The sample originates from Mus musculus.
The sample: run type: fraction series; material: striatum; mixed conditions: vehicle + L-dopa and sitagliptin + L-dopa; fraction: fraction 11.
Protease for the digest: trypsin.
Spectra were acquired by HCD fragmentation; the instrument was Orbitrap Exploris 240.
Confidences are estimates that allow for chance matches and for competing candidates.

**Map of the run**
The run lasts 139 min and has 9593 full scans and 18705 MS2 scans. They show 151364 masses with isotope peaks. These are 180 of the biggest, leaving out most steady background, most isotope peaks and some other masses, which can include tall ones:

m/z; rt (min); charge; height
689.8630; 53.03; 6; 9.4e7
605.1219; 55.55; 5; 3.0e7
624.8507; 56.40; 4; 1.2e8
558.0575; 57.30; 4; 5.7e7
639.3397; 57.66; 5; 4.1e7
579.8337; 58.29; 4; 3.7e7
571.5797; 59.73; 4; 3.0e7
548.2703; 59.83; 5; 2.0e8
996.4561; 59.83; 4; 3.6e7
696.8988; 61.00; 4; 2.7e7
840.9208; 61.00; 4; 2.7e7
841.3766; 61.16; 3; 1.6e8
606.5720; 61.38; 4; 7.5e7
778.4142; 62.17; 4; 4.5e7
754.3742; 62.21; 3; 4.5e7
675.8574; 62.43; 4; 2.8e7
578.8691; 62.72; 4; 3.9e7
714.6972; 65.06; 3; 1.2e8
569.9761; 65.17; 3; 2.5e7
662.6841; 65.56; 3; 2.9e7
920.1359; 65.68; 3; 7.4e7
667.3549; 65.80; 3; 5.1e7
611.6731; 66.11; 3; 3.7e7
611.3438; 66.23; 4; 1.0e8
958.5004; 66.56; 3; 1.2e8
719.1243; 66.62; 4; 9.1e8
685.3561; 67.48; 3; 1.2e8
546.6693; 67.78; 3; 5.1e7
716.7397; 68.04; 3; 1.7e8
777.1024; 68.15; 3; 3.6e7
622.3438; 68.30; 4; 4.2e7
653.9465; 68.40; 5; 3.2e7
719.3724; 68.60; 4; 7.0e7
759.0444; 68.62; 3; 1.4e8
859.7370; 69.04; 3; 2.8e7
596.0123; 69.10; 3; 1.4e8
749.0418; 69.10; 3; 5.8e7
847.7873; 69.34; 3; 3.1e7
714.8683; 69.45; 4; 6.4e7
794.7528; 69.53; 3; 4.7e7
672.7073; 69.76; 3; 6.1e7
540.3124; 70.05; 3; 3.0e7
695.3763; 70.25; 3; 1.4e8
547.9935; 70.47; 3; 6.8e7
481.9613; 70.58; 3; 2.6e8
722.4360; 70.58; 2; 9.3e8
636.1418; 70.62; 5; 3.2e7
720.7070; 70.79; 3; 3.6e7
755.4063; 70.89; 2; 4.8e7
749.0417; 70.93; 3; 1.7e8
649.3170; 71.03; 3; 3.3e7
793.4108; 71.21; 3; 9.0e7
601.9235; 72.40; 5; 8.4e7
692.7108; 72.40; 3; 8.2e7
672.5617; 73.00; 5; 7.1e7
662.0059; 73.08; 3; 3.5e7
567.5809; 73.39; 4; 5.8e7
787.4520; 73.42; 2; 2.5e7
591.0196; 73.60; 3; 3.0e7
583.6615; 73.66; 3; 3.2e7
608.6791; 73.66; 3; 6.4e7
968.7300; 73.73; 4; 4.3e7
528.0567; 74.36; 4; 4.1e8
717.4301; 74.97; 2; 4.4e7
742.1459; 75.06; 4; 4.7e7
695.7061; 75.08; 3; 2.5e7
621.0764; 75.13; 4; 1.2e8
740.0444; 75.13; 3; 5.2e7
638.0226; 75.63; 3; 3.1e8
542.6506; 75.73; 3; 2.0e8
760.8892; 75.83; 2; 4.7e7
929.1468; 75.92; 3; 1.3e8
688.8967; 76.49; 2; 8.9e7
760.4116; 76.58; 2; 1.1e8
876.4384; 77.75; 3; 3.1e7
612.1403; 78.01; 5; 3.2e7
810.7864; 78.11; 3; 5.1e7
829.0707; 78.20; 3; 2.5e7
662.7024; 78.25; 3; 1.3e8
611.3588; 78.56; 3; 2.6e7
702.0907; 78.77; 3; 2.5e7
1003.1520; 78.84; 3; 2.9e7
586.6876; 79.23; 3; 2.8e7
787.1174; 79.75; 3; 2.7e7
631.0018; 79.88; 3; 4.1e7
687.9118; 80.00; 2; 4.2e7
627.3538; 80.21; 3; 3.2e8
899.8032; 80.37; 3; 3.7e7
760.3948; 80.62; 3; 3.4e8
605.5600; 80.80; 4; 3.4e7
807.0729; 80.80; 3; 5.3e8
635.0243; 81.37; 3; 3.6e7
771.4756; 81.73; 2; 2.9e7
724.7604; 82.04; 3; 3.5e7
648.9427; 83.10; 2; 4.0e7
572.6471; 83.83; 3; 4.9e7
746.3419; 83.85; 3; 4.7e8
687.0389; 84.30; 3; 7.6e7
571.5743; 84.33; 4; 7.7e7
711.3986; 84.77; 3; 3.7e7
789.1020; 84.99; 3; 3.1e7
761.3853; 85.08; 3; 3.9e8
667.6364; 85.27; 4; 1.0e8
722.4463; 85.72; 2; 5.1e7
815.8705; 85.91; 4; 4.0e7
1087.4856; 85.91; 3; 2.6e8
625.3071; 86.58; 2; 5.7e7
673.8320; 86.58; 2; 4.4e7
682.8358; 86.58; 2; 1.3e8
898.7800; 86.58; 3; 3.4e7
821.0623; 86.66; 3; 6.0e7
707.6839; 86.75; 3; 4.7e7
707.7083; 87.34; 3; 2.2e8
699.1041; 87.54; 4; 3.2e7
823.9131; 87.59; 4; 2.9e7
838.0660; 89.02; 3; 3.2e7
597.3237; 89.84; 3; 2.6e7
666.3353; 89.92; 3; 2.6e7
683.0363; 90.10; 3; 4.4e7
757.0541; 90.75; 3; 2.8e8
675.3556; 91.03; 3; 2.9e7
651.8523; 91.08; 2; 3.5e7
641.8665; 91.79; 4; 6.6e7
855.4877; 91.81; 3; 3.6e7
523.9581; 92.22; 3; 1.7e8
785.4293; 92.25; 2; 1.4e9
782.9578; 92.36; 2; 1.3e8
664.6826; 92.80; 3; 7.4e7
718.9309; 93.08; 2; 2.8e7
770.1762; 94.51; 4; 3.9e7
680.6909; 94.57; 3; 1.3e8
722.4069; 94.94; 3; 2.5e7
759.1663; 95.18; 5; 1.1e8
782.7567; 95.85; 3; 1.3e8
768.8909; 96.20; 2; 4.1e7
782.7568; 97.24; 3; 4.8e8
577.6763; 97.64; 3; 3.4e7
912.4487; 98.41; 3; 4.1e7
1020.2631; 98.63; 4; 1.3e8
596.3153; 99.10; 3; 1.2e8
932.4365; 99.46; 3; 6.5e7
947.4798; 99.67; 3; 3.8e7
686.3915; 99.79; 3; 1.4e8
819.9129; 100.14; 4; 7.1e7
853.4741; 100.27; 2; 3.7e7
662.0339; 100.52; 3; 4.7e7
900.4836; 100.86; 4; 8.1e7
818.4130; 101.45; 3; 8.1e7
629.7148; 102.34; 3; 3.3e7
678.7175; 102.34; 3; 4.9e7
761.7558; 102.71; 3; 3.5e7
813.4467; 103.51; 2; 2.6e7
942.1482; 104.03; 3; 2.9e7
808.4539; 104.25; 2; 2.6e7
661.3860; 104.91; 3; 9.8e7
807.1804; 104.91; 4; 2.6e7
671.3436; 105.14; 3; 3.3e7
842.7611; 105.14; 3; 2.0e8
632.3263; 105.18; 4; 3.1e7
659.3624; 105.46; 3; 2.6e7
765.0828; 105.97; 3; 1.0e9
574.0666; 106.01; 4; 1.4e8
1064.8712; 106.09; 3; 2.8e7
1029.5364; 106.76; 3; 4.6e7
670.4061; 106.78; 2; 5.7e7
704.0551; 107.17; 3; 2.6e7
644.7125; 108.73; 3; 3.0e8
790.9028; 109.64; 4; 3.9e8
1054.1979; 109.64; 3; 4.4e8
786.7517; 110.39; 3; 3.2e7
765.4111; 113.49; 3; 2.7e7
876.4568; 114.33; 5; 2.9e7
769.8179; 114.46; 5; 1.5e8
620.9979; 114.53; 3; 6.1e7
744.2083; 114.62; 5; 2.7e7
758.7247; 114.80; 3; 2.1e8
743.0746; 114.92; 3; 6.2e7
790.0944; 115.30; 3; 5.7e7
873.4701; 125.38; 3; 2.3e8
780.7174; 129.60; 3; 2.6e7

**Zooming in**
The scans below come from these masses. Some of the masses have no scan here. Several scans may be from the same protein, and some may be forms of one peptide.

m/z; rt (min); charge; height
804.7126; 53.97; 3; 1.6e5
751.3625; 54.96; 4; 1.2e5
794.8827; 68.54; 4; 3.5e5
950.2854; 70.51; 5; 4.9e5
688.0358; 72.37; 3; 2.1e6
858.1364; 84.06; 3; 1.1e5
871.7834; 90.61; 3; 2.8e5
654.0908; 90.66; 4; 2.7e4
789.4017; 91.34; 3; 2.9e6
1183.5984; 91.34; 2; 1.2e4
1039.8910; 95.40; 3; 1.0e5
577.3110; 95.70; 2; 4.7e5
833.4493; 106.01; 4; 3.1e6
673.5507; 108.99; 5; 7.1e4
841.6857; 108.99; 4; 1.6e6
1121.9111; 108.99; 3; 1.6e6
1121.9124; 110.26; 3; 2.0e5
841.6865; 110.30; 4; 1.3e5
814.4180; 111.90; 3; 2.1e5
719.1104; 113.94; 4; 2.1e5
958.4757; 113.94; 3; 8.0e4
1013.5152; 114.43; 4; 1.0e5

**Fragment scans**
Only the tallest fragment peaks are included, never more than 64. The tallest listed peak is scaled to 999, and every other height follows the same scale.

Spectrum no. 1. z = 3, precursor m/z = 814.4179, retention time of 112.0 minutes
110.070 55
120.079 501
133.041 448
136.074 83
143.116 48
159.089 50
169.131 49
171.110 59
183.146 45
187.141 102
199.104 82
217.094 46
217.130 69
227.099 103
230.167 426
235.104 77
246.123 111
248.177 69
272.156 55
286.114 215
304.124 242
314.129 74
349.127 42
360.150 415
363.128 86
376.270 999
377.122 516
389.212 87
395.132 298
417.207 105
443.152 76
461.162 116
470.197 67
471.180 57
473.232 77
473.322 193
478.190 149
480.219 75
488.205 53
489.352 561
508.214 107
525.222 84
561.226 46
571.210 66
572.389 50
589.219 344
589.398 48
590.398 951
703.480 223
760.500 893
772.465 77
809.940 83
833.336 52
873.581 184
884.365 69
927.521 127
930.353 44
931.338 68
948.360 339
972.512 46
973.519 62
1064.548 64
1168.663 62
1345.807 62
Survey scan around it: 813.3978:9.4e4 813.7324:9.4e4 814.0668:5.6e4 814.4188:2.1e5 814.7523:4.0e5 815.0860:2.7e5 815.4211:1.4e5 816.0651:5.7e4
Annotated peaks: 120.079: imm. F, 133.041: imm. C(cam), 143.116: LG-CO internal, 171.110: LG internal, 199.104: PE-CO internal, 217.094: b2-H2O, 227.099: PE internal, 230.167: tag ion, 235.104: b2, 272.156: GIT internal, 314.129: PES internal, 360.150: PFD internal, 363.128: SM[+15.9949]Q internal, 376.270: y1, 377.122: b3-H2O, 395.132: b3, 461.162: PESM[+15.9949] internal, 473.232: PFDL internal, 480.219: a4, 488.205: QPFD internal, 489.352: y2, 508.214: b4, 572.389: y3-H2O, 589.219: PESM[+15.9949]Q internal, 590.398: y3, 703.480: y4, 760.500: y5, 873.581: y6, 1345.807: y10
Candidates: {"FSC[+57.0215]IPESM[+15.9949]QPFDLLGITIK[+229.1629]": "99%"}
From: Multivesicular body subunit 12B (Mvb12b, Q6KAU4)

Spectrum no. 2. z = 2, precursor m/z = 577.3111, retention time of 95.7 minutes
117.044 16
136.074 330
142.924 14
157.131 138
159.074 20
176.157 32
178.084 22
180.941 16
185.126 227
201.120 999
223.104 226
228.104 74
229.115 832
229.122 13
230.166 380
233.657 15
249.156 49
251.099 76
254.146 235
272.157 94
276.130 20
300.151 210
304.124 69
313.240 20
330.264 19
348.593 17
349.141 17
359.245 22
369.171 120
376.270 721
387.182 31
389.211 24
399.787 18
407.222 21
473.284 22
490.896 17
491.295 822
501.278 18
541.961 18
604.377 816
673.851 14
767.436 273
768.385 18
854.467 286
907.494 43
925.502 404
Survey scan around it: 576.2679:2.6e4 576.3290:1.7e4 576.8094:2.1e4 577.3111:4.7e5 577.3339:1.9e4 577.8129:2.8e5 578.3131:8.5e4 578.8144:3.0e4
Annotated peaks: nothing assigned
Candidates: no reliable match

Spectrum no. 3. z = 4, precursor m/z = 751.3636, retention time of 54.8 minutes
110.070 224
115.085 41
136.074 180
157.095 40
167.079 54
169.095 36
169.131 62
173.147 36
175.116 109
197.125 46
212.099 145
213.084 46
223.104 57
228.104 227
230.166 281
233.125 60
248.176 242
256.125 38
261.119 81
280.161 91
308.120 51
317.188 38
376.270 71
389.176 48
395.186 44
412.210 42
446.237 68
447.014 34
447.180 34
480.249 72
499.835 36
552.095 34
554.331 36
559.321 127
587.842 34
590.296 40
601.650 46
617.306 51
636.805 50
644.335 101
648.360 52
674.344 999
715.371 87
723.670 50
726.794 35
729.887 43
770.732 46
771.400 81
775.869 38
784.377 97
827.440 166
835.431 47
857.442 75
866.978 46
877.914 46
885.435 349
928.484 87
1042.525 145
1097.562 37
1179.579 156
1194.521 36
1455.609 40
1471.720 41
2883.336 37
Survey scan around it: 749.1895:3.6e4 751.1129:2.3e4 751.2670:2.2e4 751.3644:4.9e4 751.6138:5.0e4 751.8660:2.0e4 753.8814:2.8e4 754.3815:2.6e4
Annotated peaks: 110.070: imm. H, 136.074: imm. Y, 175.116: y1, 212.099: PN internal, 213.084: DP internal, 230.166: tag ion, 233.125: PY-CO internal, 261.119: PY internal, 308.120: SYG internal, 317.188: y3, 389.176: PYQ internal, 412.210: PNIS internal, 446.237: b2, 447.180: YGEP internal, 480.249: y4, 559.321: b3, 590.296: y10++, 617.306: y5, 674.344: b4, 771.400: b5, 775.869: y13-NH3++, 784.377: y13++, 827.440: y7, 857.442: a6, 885.435: b6, 928.484: y8, 1042.525: y9, 1179.579: y10
Candidates: {"[+229.1629]-ESLDPNISYGEPYQHNTPLHYAAR selected as M+1": "99%"}
From: Ankyrin repeat and IBR domain-containing protein 1 (Ankib1, Q6ZPS6)

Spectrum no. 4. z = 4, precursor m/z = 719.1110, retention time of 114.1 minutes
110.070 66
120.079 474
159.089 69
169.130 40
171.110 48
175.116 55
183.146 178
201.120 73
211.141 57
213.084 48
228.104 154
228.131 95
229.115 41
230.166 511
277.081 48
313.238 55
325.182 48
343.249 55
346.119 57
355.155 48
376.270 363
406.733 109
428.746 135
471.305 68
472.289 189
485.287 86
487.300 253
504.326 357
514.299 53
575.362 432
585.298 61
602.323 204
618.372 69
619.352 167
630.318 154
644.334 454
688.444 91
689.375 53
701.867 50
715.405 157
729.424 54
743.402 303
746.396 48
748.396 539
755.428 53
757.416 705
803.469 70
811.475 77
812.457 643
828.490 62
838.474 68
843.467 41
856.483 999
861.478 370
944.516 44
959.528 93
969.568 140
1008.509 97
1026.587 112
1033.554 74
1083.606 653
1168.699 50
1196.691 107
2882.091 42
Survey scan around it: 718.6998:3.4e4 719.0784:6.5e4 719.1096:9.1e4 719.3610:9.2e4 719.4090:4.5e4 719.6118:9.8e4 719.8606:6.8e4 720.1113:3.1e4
Annotated peaks: 120.079: imm. F, 230.166: tag ion, 346.119: TED internal, 376.270: y1, 472.289: b2, 487.300: y2-NH3, 504.326: y2, 575.362: y3, 619.352: b3, 688.444: y4, 748.396: b4, 803.469: y5, 843.467: b5-H2O, 861.478: b5, 944.516: b6-CH4SO, 1008.509: b6, 1033.554: y7
Candidates: {"[+229.1629]-EIFELM[+15.9949]QTDLEM[+15.9949]VTEDLAQK[+229.1629]": "99%"}
From: Ankyrin repeat and IBR domain-containing protein 1 (Ankib1, Q6ZPS6)

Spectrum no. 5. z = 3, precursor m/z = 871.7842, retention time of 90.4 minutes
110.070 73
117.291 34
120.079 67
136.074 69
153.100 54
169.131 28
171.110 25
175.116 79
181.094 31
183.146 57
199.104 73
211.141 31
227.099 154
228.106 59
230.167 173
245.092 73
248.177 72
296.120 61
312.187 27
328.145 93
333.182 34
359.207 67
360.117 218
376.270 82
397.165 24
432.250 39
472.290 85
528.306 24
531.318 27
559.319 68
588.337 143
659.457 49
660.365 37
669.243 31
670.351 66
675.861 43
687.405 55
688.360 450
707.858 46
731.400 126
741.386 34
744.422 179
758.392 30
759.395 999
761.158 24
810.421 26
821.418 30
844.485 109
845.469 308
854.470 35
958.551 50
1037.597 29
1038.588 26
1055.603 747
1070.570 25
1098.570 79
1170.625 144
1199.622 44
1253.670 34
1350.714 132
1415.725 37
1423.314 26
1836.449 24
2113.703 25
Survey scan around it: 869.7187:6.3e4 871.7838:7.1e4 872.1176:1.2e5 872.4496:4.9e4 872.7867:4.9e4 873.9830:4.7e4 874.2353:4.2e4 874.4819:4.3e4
Annotated peaks: 171.110: VA internal, 175.116: y1, 181.094: TP-H2O internal, 183.146: LP-CO internal, 199.104: TP internal, 211.141: LP internal, 227.099: PE internal, 230.167: tag ion, 245.092: PM[+15.9949] internal, 312.187: PIT internal, 328.145: PET internal, 333.182: y3, 359.207: b1, 360.117: PM[+15.9949]D internal, 432.250: y4, 472.290: b2, 528.306: y11++, 531.318: y5, 559.319: b3, 588.337: y6, 660.365: a4, 670.351: b4-H2O, 675.861: y14-CH4SO++, 687.405: y7, 688.360: b4, 707.858: y14++, 731.400: a5, 741.386: b5-H2O, 744.422: y8, 759.395: b5, 845.469: y9, 854.470: b6-H2O, 958.551: y10, 1037.597: y11-H2O, 1055.603: y11, 1070.570: a8, 1098.570: b8, 1170.625: y12, 1199.622: b9, 1253.670: y13-CH4SO, 1350.714: y14-CH4SO
Candidates: {"[+229.1629]-ELSEALPETPM[+15.9949]DPITGVGVVASR": "99%"}
From: Multivesicular body subunit 12B (Mvb12b, Q6KAU4)

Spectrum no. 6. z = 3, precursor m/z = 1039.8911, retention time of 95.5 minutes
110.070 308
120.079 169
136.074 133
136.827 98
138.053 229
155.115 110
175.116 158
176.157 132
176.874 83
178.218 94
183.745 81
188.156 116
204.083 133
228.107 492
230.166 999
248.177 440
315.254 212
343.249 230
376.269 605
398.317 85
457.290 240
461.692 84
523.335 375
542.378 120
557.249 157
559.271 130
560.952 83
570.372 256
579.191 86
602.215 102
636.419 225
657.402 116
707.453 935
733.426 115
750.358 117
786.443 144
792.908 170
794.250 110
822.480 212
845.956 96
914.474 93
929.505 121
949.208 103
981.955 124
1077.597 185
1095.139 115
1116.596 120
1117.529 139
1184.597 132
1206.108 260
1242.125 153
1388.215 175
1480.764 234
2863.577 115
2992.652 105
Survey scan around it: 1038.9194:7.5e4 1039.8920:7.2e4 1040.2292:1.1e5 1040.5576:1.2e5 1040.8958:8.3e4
Annotated peaks: 120.079: imm. F, 230.166: tag ion, 315.254: a1, 343.249: b1, 376.269: y1, 457.290: b2, 523.335: y2, 542.378: a3, 570.372: b3, 636.419: y3, 657.402: b4, 707.453: y4, 750.358: b11++, 786.443: b5, 822.480: y5, 1077.597: y8, 1117.529: b8, 1206.108: b20++, 1388.215: y23++
Candidates: {"[+229.1629]-INISEGNC[+57.0215]PERIITLTGPTN[+0.9840]AIFK[+229.1629]": "99%"}
From: Poly(rC)-binding protein 1 (Pcbp1, P60335)

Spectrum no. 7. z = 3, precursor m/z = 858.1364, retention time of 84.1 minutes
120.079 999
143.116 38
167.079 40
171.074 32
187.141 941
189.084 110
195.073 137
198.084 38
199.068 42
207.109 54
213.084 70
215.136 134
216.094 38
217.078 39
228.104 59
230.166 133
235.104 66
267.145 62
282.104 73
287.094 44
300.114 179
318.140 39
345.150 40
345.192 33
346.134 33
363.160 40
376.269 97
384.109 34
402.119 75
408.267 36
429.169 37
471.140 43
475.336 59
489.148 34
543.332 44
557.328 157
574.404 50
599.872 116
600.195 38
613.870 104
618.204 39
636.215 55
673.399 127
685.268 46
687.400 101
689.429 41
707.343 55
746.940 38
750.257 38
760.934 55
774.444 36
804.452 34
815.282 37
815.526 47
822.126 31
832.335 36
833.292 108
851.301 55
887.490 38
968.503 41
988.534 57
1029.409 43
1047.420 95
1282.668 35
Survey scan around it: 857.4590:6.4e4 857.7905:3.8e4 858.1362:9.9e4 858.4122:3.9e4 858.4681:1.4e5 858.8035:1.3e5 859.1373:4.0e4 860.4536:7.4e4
Annotated peaks: 120.079: imm. F, 230.166: tag ion, 345.192: b1, 376.269: y1, 408.267: b3++, 475.336: y2, 557.328: b6++, 574.404: y3, 613.870: b7++, 687.400: b8++, 689.429: y4, 760.934: b9++, 804.452: y5, 815.526: b3, 887.490: y6-CH4SO, 988.534: y7-CH4SO, 1282.668: y9-CH4SO
Candidates: {"[+229.1629]-DLK[+229.1629]PSNIFFTM[+15.9949]DDVVK[+229.1629]": "99%"}
From: Eukaryotic translation initiation factor 2-alpha kinase 3 (Eif2ak3, Q9Z2B5)

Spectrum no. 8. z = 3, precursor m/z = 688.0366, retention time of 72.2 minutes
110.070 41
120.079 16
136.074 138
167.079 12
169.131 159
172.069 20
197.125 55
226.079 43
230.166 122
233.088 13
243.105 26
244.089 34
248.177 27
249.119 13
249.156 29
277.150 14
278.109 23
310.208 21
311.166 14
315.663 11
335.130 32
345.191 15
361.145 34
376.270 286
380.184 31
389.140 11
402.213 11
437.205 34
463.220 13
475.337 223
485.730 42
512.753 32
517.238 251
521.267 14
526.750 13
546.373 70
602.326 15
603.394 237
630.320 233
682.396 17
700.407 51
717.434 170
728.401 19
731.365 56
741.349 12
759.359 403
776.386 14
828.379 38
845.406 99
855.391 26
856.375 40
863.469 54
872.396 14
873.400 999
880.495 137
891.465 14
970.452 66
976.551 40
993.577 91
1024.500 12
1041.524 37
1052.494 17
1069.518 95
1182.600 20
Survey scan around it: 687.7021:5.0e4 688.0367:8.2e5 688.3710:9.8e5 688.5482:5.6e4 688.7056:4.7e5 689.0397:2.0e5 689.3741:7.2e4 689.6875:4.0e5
Annotated peaks: 136.074: imm. Y, 169.131: PV-CO internal, 172.069: NG internal, 197.125: PV internal, 226.079: EN-H2O internal, 230.166: tag ion, 243.105: NGA internal, 244.089: EN internal, 249.156: LY-CO internal, 277.150: LY internal, 278.109: YN internal, 310.208: PVL internal, 311.166: NPV internal, 335.130: YNG internal, 345.191: b1, 376.270: y1, 402.213: b2, 475.337: y2, 517.238: b3, 546.373: y3, 602.326: a4, 603.394: y4, 630.320: b4, 700.407: y5-NH3, 717.434: y5, 731.365: a5, 741.349: b5-H2O, 759.359: b5, 845.406: a6, 855.391: b6-H2O, 856.375: b6-NH3, 863.469: y6-NH3, 873.400: b6, 880.495: y6, 970.452: b7, 976.551: y7-NH3, 993.577: y7, 1041.524: a8, 1052.494: b8-NH3, 1069.518: b8, 1182.600: b9
Candidates: {"[+229.1629]-DGDLENPVLYNGAVK[+229.1629]": "99%"}
From: Endoplasmic reticulum resident protein 29 (Erp29, P57759)

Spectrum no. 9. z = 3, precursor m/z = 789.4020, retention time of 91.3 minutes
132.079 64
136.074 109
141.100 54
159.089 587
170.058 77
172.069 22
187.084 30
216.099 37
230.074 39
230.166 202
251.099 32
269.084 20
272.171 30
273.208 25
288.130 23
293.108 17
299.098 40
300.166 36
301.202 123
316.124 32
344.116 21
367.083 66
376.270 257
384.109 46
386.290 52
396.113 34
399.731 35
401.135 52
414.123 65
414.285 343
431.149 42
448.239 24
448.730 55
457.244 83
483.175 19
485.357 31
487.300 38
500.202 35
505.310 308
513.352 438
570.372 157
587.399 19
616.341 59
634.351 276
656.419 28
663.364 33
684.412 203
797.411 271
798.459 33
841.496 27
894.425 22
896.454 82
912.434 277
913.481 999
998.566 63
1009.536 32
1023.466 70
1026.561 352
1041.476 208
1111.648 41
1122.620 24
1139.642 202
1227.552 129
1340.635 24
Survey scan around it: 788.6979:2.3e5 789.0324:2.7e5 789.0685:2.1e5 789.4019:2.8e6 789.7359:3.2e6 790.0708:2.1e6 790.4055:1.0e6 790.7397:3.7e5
Annotated peaks: 136.074: imm. Y, 159.089: imm. W, 172.069: GN internal, 230.074: ND internal, 230.166: tag ion, 272.171: LW-CO internal, 273.208: a1, 288.130: WE-CO internal, 293.108: YE internal, 300.166: LW internal, 301.202: b1, 316.124: WE internal, 344.116: NND internal, 376.270: y1, 386.290: a2, 401.135: GNND internal, 414.285: b2, 431.149: WED internal, 485.357: a3, 487.300: y2-H2O, 505.310: y2, 513.352: b3, 570.372: b4, 616.341: y3-H2O, 634.351: y3, 656.419: a5, 684.412: b5, 797.411: y4, 798.459: b6, 894.425: y5-H2O, 896.454: b7-NH3, 912.434: y5, 913.481: b7, 998.566: a8, 1009.536: b8-NH3, 1023.466: y6-H2O, 1026.561: b8, 1041.476: y6, 1111.648: a9, 1122.620: b9-NH3, 1139.642: b9, 1227.552: y7, 1340.635: y8
Candidates: {"[+229.1629]-AIVGNNDLLWEDYEEK[+229.1629]": "99%"}
From: Bridging integrator 2 (Bin2, D3Z6Q9)

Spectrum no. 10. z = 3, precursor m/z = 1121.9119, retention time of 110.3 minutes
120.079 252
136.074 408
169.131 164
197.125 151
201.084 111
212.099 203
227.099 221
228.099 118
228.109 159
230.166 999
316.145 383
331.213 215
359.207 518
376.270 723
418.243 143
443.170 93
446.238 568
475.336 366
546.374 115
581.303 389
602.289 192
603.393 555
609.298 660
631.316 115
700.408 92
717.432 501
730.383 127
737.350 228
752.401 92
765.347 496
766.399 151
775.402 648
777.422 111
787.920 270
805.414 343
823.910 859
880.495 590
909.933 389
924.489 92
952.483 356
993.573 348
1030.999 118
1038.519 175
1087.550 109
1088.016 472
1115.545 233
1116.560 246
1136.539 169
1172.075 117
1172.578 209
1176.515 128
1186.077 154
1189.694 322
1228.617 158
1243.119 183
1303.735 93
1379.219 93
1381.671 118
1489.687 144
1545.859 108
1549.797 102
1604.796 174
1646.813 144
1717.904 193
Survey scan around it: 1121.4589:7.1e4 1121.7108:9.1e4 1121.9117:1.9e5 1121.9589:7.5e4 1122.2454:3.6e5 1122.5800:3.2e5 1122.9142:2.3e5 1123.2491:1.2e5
Compared with scan 8, this peptide measures about 1301.63 Da heavier. The peaks in common include scan 8's y1, y2, y3, y4, y5, y6 and y7. Moved by the same mass: that scan's b1 to 1646.813 (b11 here).
Annotated peaks: 120.079: imm. F, 136.074: imm. Y, 169.131: PV-CO internal, 197.125: PV internal, 212.099: NP internal, 230.166: tag ion, 331.213: a1, 359.207: b1, 376.270: y1, 418.243: a2, 446.238: b2, 475.336: y2, 546.374: y3, 581.303: a3, 603.393: y4, 609.298: b3, 700.408: y5-NH3, 717.432: y5, 766.399: b10++, 777.422: a5, 805.414: b5, 823.910: b11++, 880.495: y6, 909.933: b13++, 924.489: a6, 952.483: b6, 993.573: y7, 1030.999: b15++, 1087.550: a7, 1088.016: b16++, 1115.545: b7, 1136.539: b17++, 1186.077: b18++, 1189.694: y9, 1228.617: b8, 1303.735: y10, 1545.859: y12, 1646.813: b11, 1717.904: y14
Candidates: {"[+229.1629]-ESYPVFYLFRDGDLENPVLYNGAVK[+229.1629]": "99%"}
From: Endoplasmic reticulum resident protein 29 (Erp29, P57759)

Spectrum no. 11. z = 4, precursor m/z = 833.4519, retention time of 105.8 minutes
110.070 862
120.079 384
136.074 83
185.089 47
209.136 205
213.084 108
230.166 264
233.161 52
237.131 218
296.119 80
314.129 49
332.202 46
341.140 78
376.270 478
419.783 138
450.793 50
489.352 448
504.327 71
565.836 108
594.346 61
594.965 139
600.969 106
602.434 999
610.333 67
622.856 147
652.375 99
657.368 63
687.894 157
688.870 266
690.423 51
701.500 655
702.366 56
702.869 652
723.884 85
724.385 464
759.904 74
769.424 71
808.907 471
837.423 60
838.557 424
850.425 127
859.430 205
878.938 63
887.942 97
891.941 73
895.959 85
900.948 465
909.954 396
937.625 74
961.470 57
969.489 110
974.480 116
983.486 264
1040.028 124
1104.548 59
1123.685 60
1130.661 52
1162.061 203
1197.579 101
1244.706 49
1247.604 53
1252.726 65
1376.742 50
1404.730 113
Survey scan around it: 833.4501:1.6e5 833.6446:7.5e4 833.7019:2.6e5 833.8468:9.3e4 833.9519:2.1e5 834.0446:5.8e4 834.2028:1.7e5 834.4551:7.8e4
Annotated peaks: 110.070: imm. H, 120.079: imm. F, 185.089: PD-CO internal, 209.136: VH-CO internal, 213.084: PD internal, 230.166: tag ion, 237.131: VH internal, 296.119: PDT-H2O internal, 314.129: PDT internal, 376.270: y1, 419.783: y5++, 450.793: b4++, 489.352: y2, 565.836: b6++, 594.346: b7++, 602.434: y3, 622.856: b8++, 701.500: y4, 702.869: b9++, 808.907: b11++, 838.557: y5, 850.425: b12-H2O++, 859.430: b12++, 900.948: b13-H2O++, 909.954: b13++, 937.625: y6, 974.480: b14-H2O++, 983.486: b14++, 1040.028: b15++, 1104.548: b16++, 1123.685: y8, 1130.661: b6, 1162.061: b17++, 1197.579: b18++, 1244.706: b8, 1252.726: y9, 1376.742: a9, 1404.730: b9
Candidates: {"[+229.1629]-ALK[+229.1629]ETEGGC[+57.0215]PDTTFIEDAVHVLLK[+229.1629]": "99%"}
From: Ankyrin repeat and IBR domain-containing protein 1 (Ankib1, Q6ZPS6)

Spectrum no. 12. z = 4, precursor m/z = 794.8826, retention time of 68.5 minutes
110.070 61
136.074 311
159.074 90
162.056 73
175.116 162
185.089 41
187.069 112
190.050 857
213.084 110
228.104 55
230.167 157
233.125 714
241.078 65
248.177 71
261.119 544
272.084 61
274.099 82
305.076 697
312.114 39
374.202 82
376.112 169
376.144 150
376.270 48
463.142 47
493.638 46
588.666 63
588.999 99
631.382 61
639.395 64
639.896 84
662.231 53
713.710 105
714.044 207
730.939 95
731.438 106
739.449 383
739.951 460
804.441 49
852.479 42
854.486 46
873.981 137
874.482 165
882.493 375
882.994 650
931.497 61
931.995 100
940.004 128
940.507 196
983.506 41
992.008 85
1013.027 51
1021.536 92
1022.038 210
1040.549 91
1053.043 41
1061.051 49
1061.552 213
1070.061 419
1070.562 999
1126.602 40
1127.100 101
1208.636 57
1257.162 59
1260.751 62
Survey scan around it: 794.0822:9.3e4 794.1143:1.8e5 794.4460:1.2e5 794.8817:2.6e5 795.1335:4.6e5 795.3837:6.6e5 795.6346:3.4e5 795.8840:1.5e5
Annotated peaks: 110.070: imm. H, 136.074: imm. Y, 159.074: AS internal, 162.056: a1, 175.116: y1, 185.089: DP-CO internal, 187.069: DA internal, 190.050: b1, 213.084: DP internal, 230.167: tag ion, 233.125: PY-CO internal, 241.078: b2-CH4SO, 261.119: PY internal, 274.099: DAS internal, 305.076: b2, 312.114: b3-CH4SO, 374.202: PYL internal, 376.112: b3, 376.144: DPY internal, 463.142: b4, 588.666: y14+++, 588.999: y14+++ 13C, 639.395: y8++, 639.896: y8++ 13C, 713.710: y17+++, 714.044: y17+++ 13C, 730.939: y10-NH3++, 731.438: y10-NH3++ 13C, 739.449: y10++, 739.951: y10++ 13C, 873.981: y14-NH3++, 874.482: y14-NH3++ 13C, 882.493: y14++, 882.994: y14++ 13C, 931.497: y15-NH3++, 931.995: y15-NH3++ 13C, 940.004: y15++, 940.507: y15++ 13C, 1013.027: y16-NH3++, 1021.536: y16++, 1022.038: y16++ 13C, 1061.051: y17-H2O++, 1061.552: y17-NH3++, 1070.061: y17++, 1070.562: y17++ 13C, 1126.602: y18++, 1127.100: y18++ 13C, 1260.751: y8-NH3
Candidates: {"[+42.0106]-M[+15.9949]DASSDPYLPYDGGGDSIPLRELHK[+229.1629]R": "90%"}
From: Isoform 4 of H(+)/Cl(-) exchange transporter 3 (Clcn3, P51791-4) (or a close relative)

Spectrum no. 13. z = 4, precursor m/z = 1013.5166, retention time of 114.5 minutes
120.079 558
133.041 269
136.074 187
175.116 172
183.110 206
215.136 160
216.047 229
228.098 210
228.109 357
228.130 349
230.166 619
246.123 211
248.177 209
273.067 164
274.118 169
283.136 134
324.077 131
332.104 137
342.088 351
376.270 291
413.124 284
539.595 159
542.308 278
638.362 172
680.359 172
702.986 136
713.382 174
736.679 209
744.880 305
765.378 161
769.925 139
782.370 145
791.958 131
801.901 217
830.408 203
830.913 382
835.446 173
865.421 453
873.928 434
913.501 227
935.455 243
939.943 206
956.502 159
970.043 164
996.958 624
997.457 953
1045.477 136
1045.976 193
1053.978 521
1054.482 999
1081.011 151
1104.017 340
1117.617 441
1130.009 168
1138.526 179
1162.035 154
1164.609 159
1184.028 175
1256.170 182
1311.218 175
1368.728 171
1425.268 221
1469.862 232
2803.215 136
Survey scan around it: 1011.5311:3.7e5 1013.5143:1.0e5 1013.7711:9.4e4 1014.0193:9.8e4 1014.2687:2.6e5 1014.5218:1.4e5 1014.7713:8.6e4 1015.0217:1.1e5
Annotated peaks: nothing assigned
Candidates: unassigned

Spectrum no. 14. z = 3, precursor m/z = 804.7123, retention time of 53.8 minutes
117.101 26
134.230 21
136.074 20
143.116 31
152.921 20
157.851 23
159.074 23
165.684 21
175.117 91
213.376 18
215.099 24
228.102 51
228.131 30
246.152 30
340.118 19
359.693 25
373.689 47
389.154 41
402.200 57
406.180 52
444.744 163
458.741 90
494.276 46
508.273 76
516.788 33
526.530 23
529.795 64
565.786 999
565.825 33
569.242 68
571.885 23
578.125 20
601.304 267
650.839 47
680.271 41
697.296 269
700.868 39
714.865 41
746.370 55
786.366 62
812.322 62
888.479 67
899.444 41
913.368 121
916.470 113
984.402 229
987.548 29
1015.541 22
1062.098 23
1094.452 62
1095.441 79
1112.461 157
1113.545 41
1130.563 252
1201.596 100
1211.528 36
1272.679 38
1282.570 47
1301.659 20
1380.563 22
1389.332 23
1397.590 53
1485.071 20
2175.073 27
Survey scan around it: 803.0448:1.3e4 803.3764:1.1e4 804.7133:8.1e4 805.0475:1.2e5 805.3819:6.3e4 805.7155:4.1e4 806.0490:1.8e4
Annotated peaks: 136.074: imm. Y, 175.117: y1, 215.099: VD internal, 228.131: VQ internal, 246.152: y2, 373.689: b4++, 389.154: y3-NH3, 402.200: b5++, 406.180: y3, 458.741: b6++, 508.273: b7++, 565.786: b8++, 569.242: y4, 601.304: b9++, 650.839: b10++, 680.271: y5-NH3, 697.296: y5, 714.865: b11++, 746.370: b4, 786.366: b5-NH3, 812.322: y6, 888.479: a6, 899.444: b6-NH3, 913.368: y7, 916.470: b6, 984.402: y8, 987.548: a7, 1015.541: b7, 1094.452: y9-H2O, 1095.441: y9-NH3, 1112.461: y9, 1113.545: b8-NH3, 1130.563: b8, 1201.596: b9, 1211.528: y10, 1282.570: y11, 1380.563: y12-NH3, 1397.590: y12
Candidates: {"[+229.1629]-RC[+57.0215]AEGLVDAVQATDQYC[+57.0215]AR": "99%"}
From: Conserved oligomeric Golgi complex subunit 1 (Cog1, Q9Z160)

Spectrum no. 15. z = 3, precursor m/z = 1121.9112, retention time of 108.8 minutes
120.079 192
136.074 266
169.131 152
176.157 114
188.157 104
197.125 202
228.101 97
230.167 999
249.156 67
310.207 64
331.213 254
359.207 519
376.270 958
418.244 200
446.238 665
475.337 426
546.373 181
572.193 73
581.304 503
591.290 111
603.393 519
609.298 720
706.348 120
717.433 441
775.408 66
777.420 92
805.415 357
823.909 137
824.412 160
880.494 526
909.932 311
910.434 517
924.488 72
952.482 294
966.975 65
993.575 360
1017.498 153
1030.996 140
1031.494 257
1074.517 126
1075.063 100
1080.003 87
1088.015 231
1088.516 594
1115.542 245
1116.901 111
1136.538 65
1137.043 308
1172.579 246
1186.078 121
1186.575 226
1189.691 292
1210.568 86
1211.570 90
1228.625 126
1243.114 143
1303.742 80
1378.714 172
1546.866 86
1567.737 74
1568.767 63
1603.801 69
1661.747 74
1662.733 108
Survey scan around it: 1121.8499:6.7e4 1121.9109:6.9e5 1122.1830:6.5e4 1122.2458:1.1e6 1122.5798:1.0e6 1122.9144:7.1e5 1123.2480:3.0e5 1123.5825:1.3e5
Same precursor as scan 10. Recurring here: that scan's y2, y3, y4, y5, y6, y7, y9 and y10.
Annotated peaks: 120.079: imm. F, 136.074: imm. Y, 169.131: PV-CO internal, 197.125: PV internal, 230.167: tag ion, 310.207: PVL internal, 331.213: a1, 359.207: b1, 376.270: y1, 418.244: a2, 446.238: b2, 475.337: y2, 546.373: y3, 581.304: a3, 591.290: b3-H2O, 603.393: y4, 609.298: b3, 706.348: b4, 717.433: y5, 777.420: a5, 805.415: b5, 823.909: b11++, 824.412: b11++ 13C, 880.494: y6, 909.932: b13++, 910.434: b13++ 13C, 924.488: a6, 952.482: b6, 993.575: y7, 1030.996: b15++, 1031.494: b15++ 13C, 1088.015: b16++, 1115.542: b7, 1136.538: b17++, 1186.078: b18++, 1186.575: b18++ 13C, 1189.691: y9, 1228.625: b8, 1303.742: y10
Candidates: {"[+229.1629]-ESYPVFYLFRDGDLENPVLYNGAVK[+229.1629]": "99%"}
From: Endoplasmic reticulum resident protein 29 (Erp29, P57759)

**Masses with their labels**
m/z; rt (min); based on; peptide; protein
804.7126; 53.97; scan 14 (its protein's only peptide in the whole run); [+229.1629]-RC[+57.0215]AEGLVDAVQATDQYC[+57.0215]AR; Cog1 (rests on one peptide)
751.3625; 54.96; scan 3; [+229.1629]-ESLDPNISYGEPYQHNTPLHYAAR selected as M+1; Ankib1
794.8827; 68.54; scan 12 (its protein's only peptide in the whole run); [+42.0106]-M[+15.9949]DASSDPYLPYDGGGDSIPLRELHK[+229.1629]R; Clcn3 (or a close relative) (rests on one peptide)
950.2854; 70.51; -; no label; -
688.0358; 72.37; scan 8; [+229.1629]-DGDLENPVLYNGAVK[+229.1629]; Erp29
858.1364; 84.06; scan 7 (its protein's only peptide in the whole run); [+229.1629]-DLK[+229.1629]PSNIFFTM[+15.9949]DDVVK[+229.1629]; Eif2ak3 (rests on one peptide)
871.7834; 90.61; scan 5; [+229.1629]-ELSEALPETPM[+15.9949]DPITGVGVVASR; Mvb12b
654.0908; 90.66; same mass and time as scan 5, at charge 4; [+229.1629]-ELSEALPETPM[+15.9949]DPITGVGVVASR; Mvb12b
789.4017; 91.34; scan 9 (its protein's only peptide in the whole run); [+229.1629]-AIVGNNDLLWEDYEEK[+229.1629]; Bin2 (rests on one peptide)
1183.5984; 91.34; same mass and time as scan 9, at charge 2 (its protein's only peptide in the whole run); [+229.1629]-AIVGNNDLLWEDYEEK[+229.1629]; Bin2 (rests on one peptide)
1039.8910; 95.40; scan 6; [+229.1629]-INISEGNC[+57.0215]PERIITLTGPTN[+0.9840]AIFK[+229.1629]; Pcbp1
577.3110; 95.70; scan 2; no label; -
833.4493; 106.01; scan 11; [+229.1629]-ALK[+229.1629]ETEGGC[+57.0215]PDTTFIEDAVHVLLK[+229.1629]; Ankib1
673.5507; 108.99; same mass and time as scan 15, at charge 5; [+229.1629]-ESYPVFYLFRDGDLENPVLYNGAVK[+229.1629]; Erp29
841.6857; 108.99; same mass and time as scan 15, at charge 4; [+229.1629]-ESYPVFYLFRDGDLENPVLYNGAVK[+229.1629]; Erp29
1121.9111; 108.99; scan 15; [+229.1629]-ESYPVFYLFRDGDLENPVLYNGAVK[+229.1629]; Erp29
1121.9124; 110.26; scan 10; [+229.1629]-ESYPVFYLFRDGDLENPVLYNGAVK[+229.1629]; Erp29
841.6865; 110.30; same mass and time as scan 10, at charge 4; [+229.1629]-ESYPVFYLFRDGDLENPVLYNGAVK[+229.1629]; Erp29
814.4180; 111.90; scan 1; FSC[+57.0215]IPESM[+15.9949]QPFDLLGITIK[+229.1629]; Mvb12b
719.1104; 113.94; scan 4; [+229.1629]-EIFELM[+15.9949]QTDLEM[+15.9949]VTEDLAQK[+229.1629]; Ankib1
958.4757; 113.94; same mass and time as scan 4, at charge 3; [+229.1629]-EIFELM[+15.9949]QTDLEM[+15.9949]VTEDLAQK[+229.1629]; Ankib1
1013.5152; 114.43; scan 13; no label; -

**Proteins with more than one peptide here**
- Scans 1 and 5: 2 peptides of Multivesicular body subunit 12B (Mvb12b, Q6KAU4). These scans cover residues 35-57 and 263-281 of its 317 residues.
- Scans 3, 4 and 11: 3 peptides of Ankyrin repeat and IBR domain-containing protein 1 (Ankib1, Q6ZPS6). These scans cover residues 32-55, 633-656 and 679-698 of its 1085 residues.
- Scans 8, 10 and 15: 2 peptides of Endoplasmic reticulum resident protein 29 (Erp29, P57759). These scans cover residues 115-139 of its 262 residues.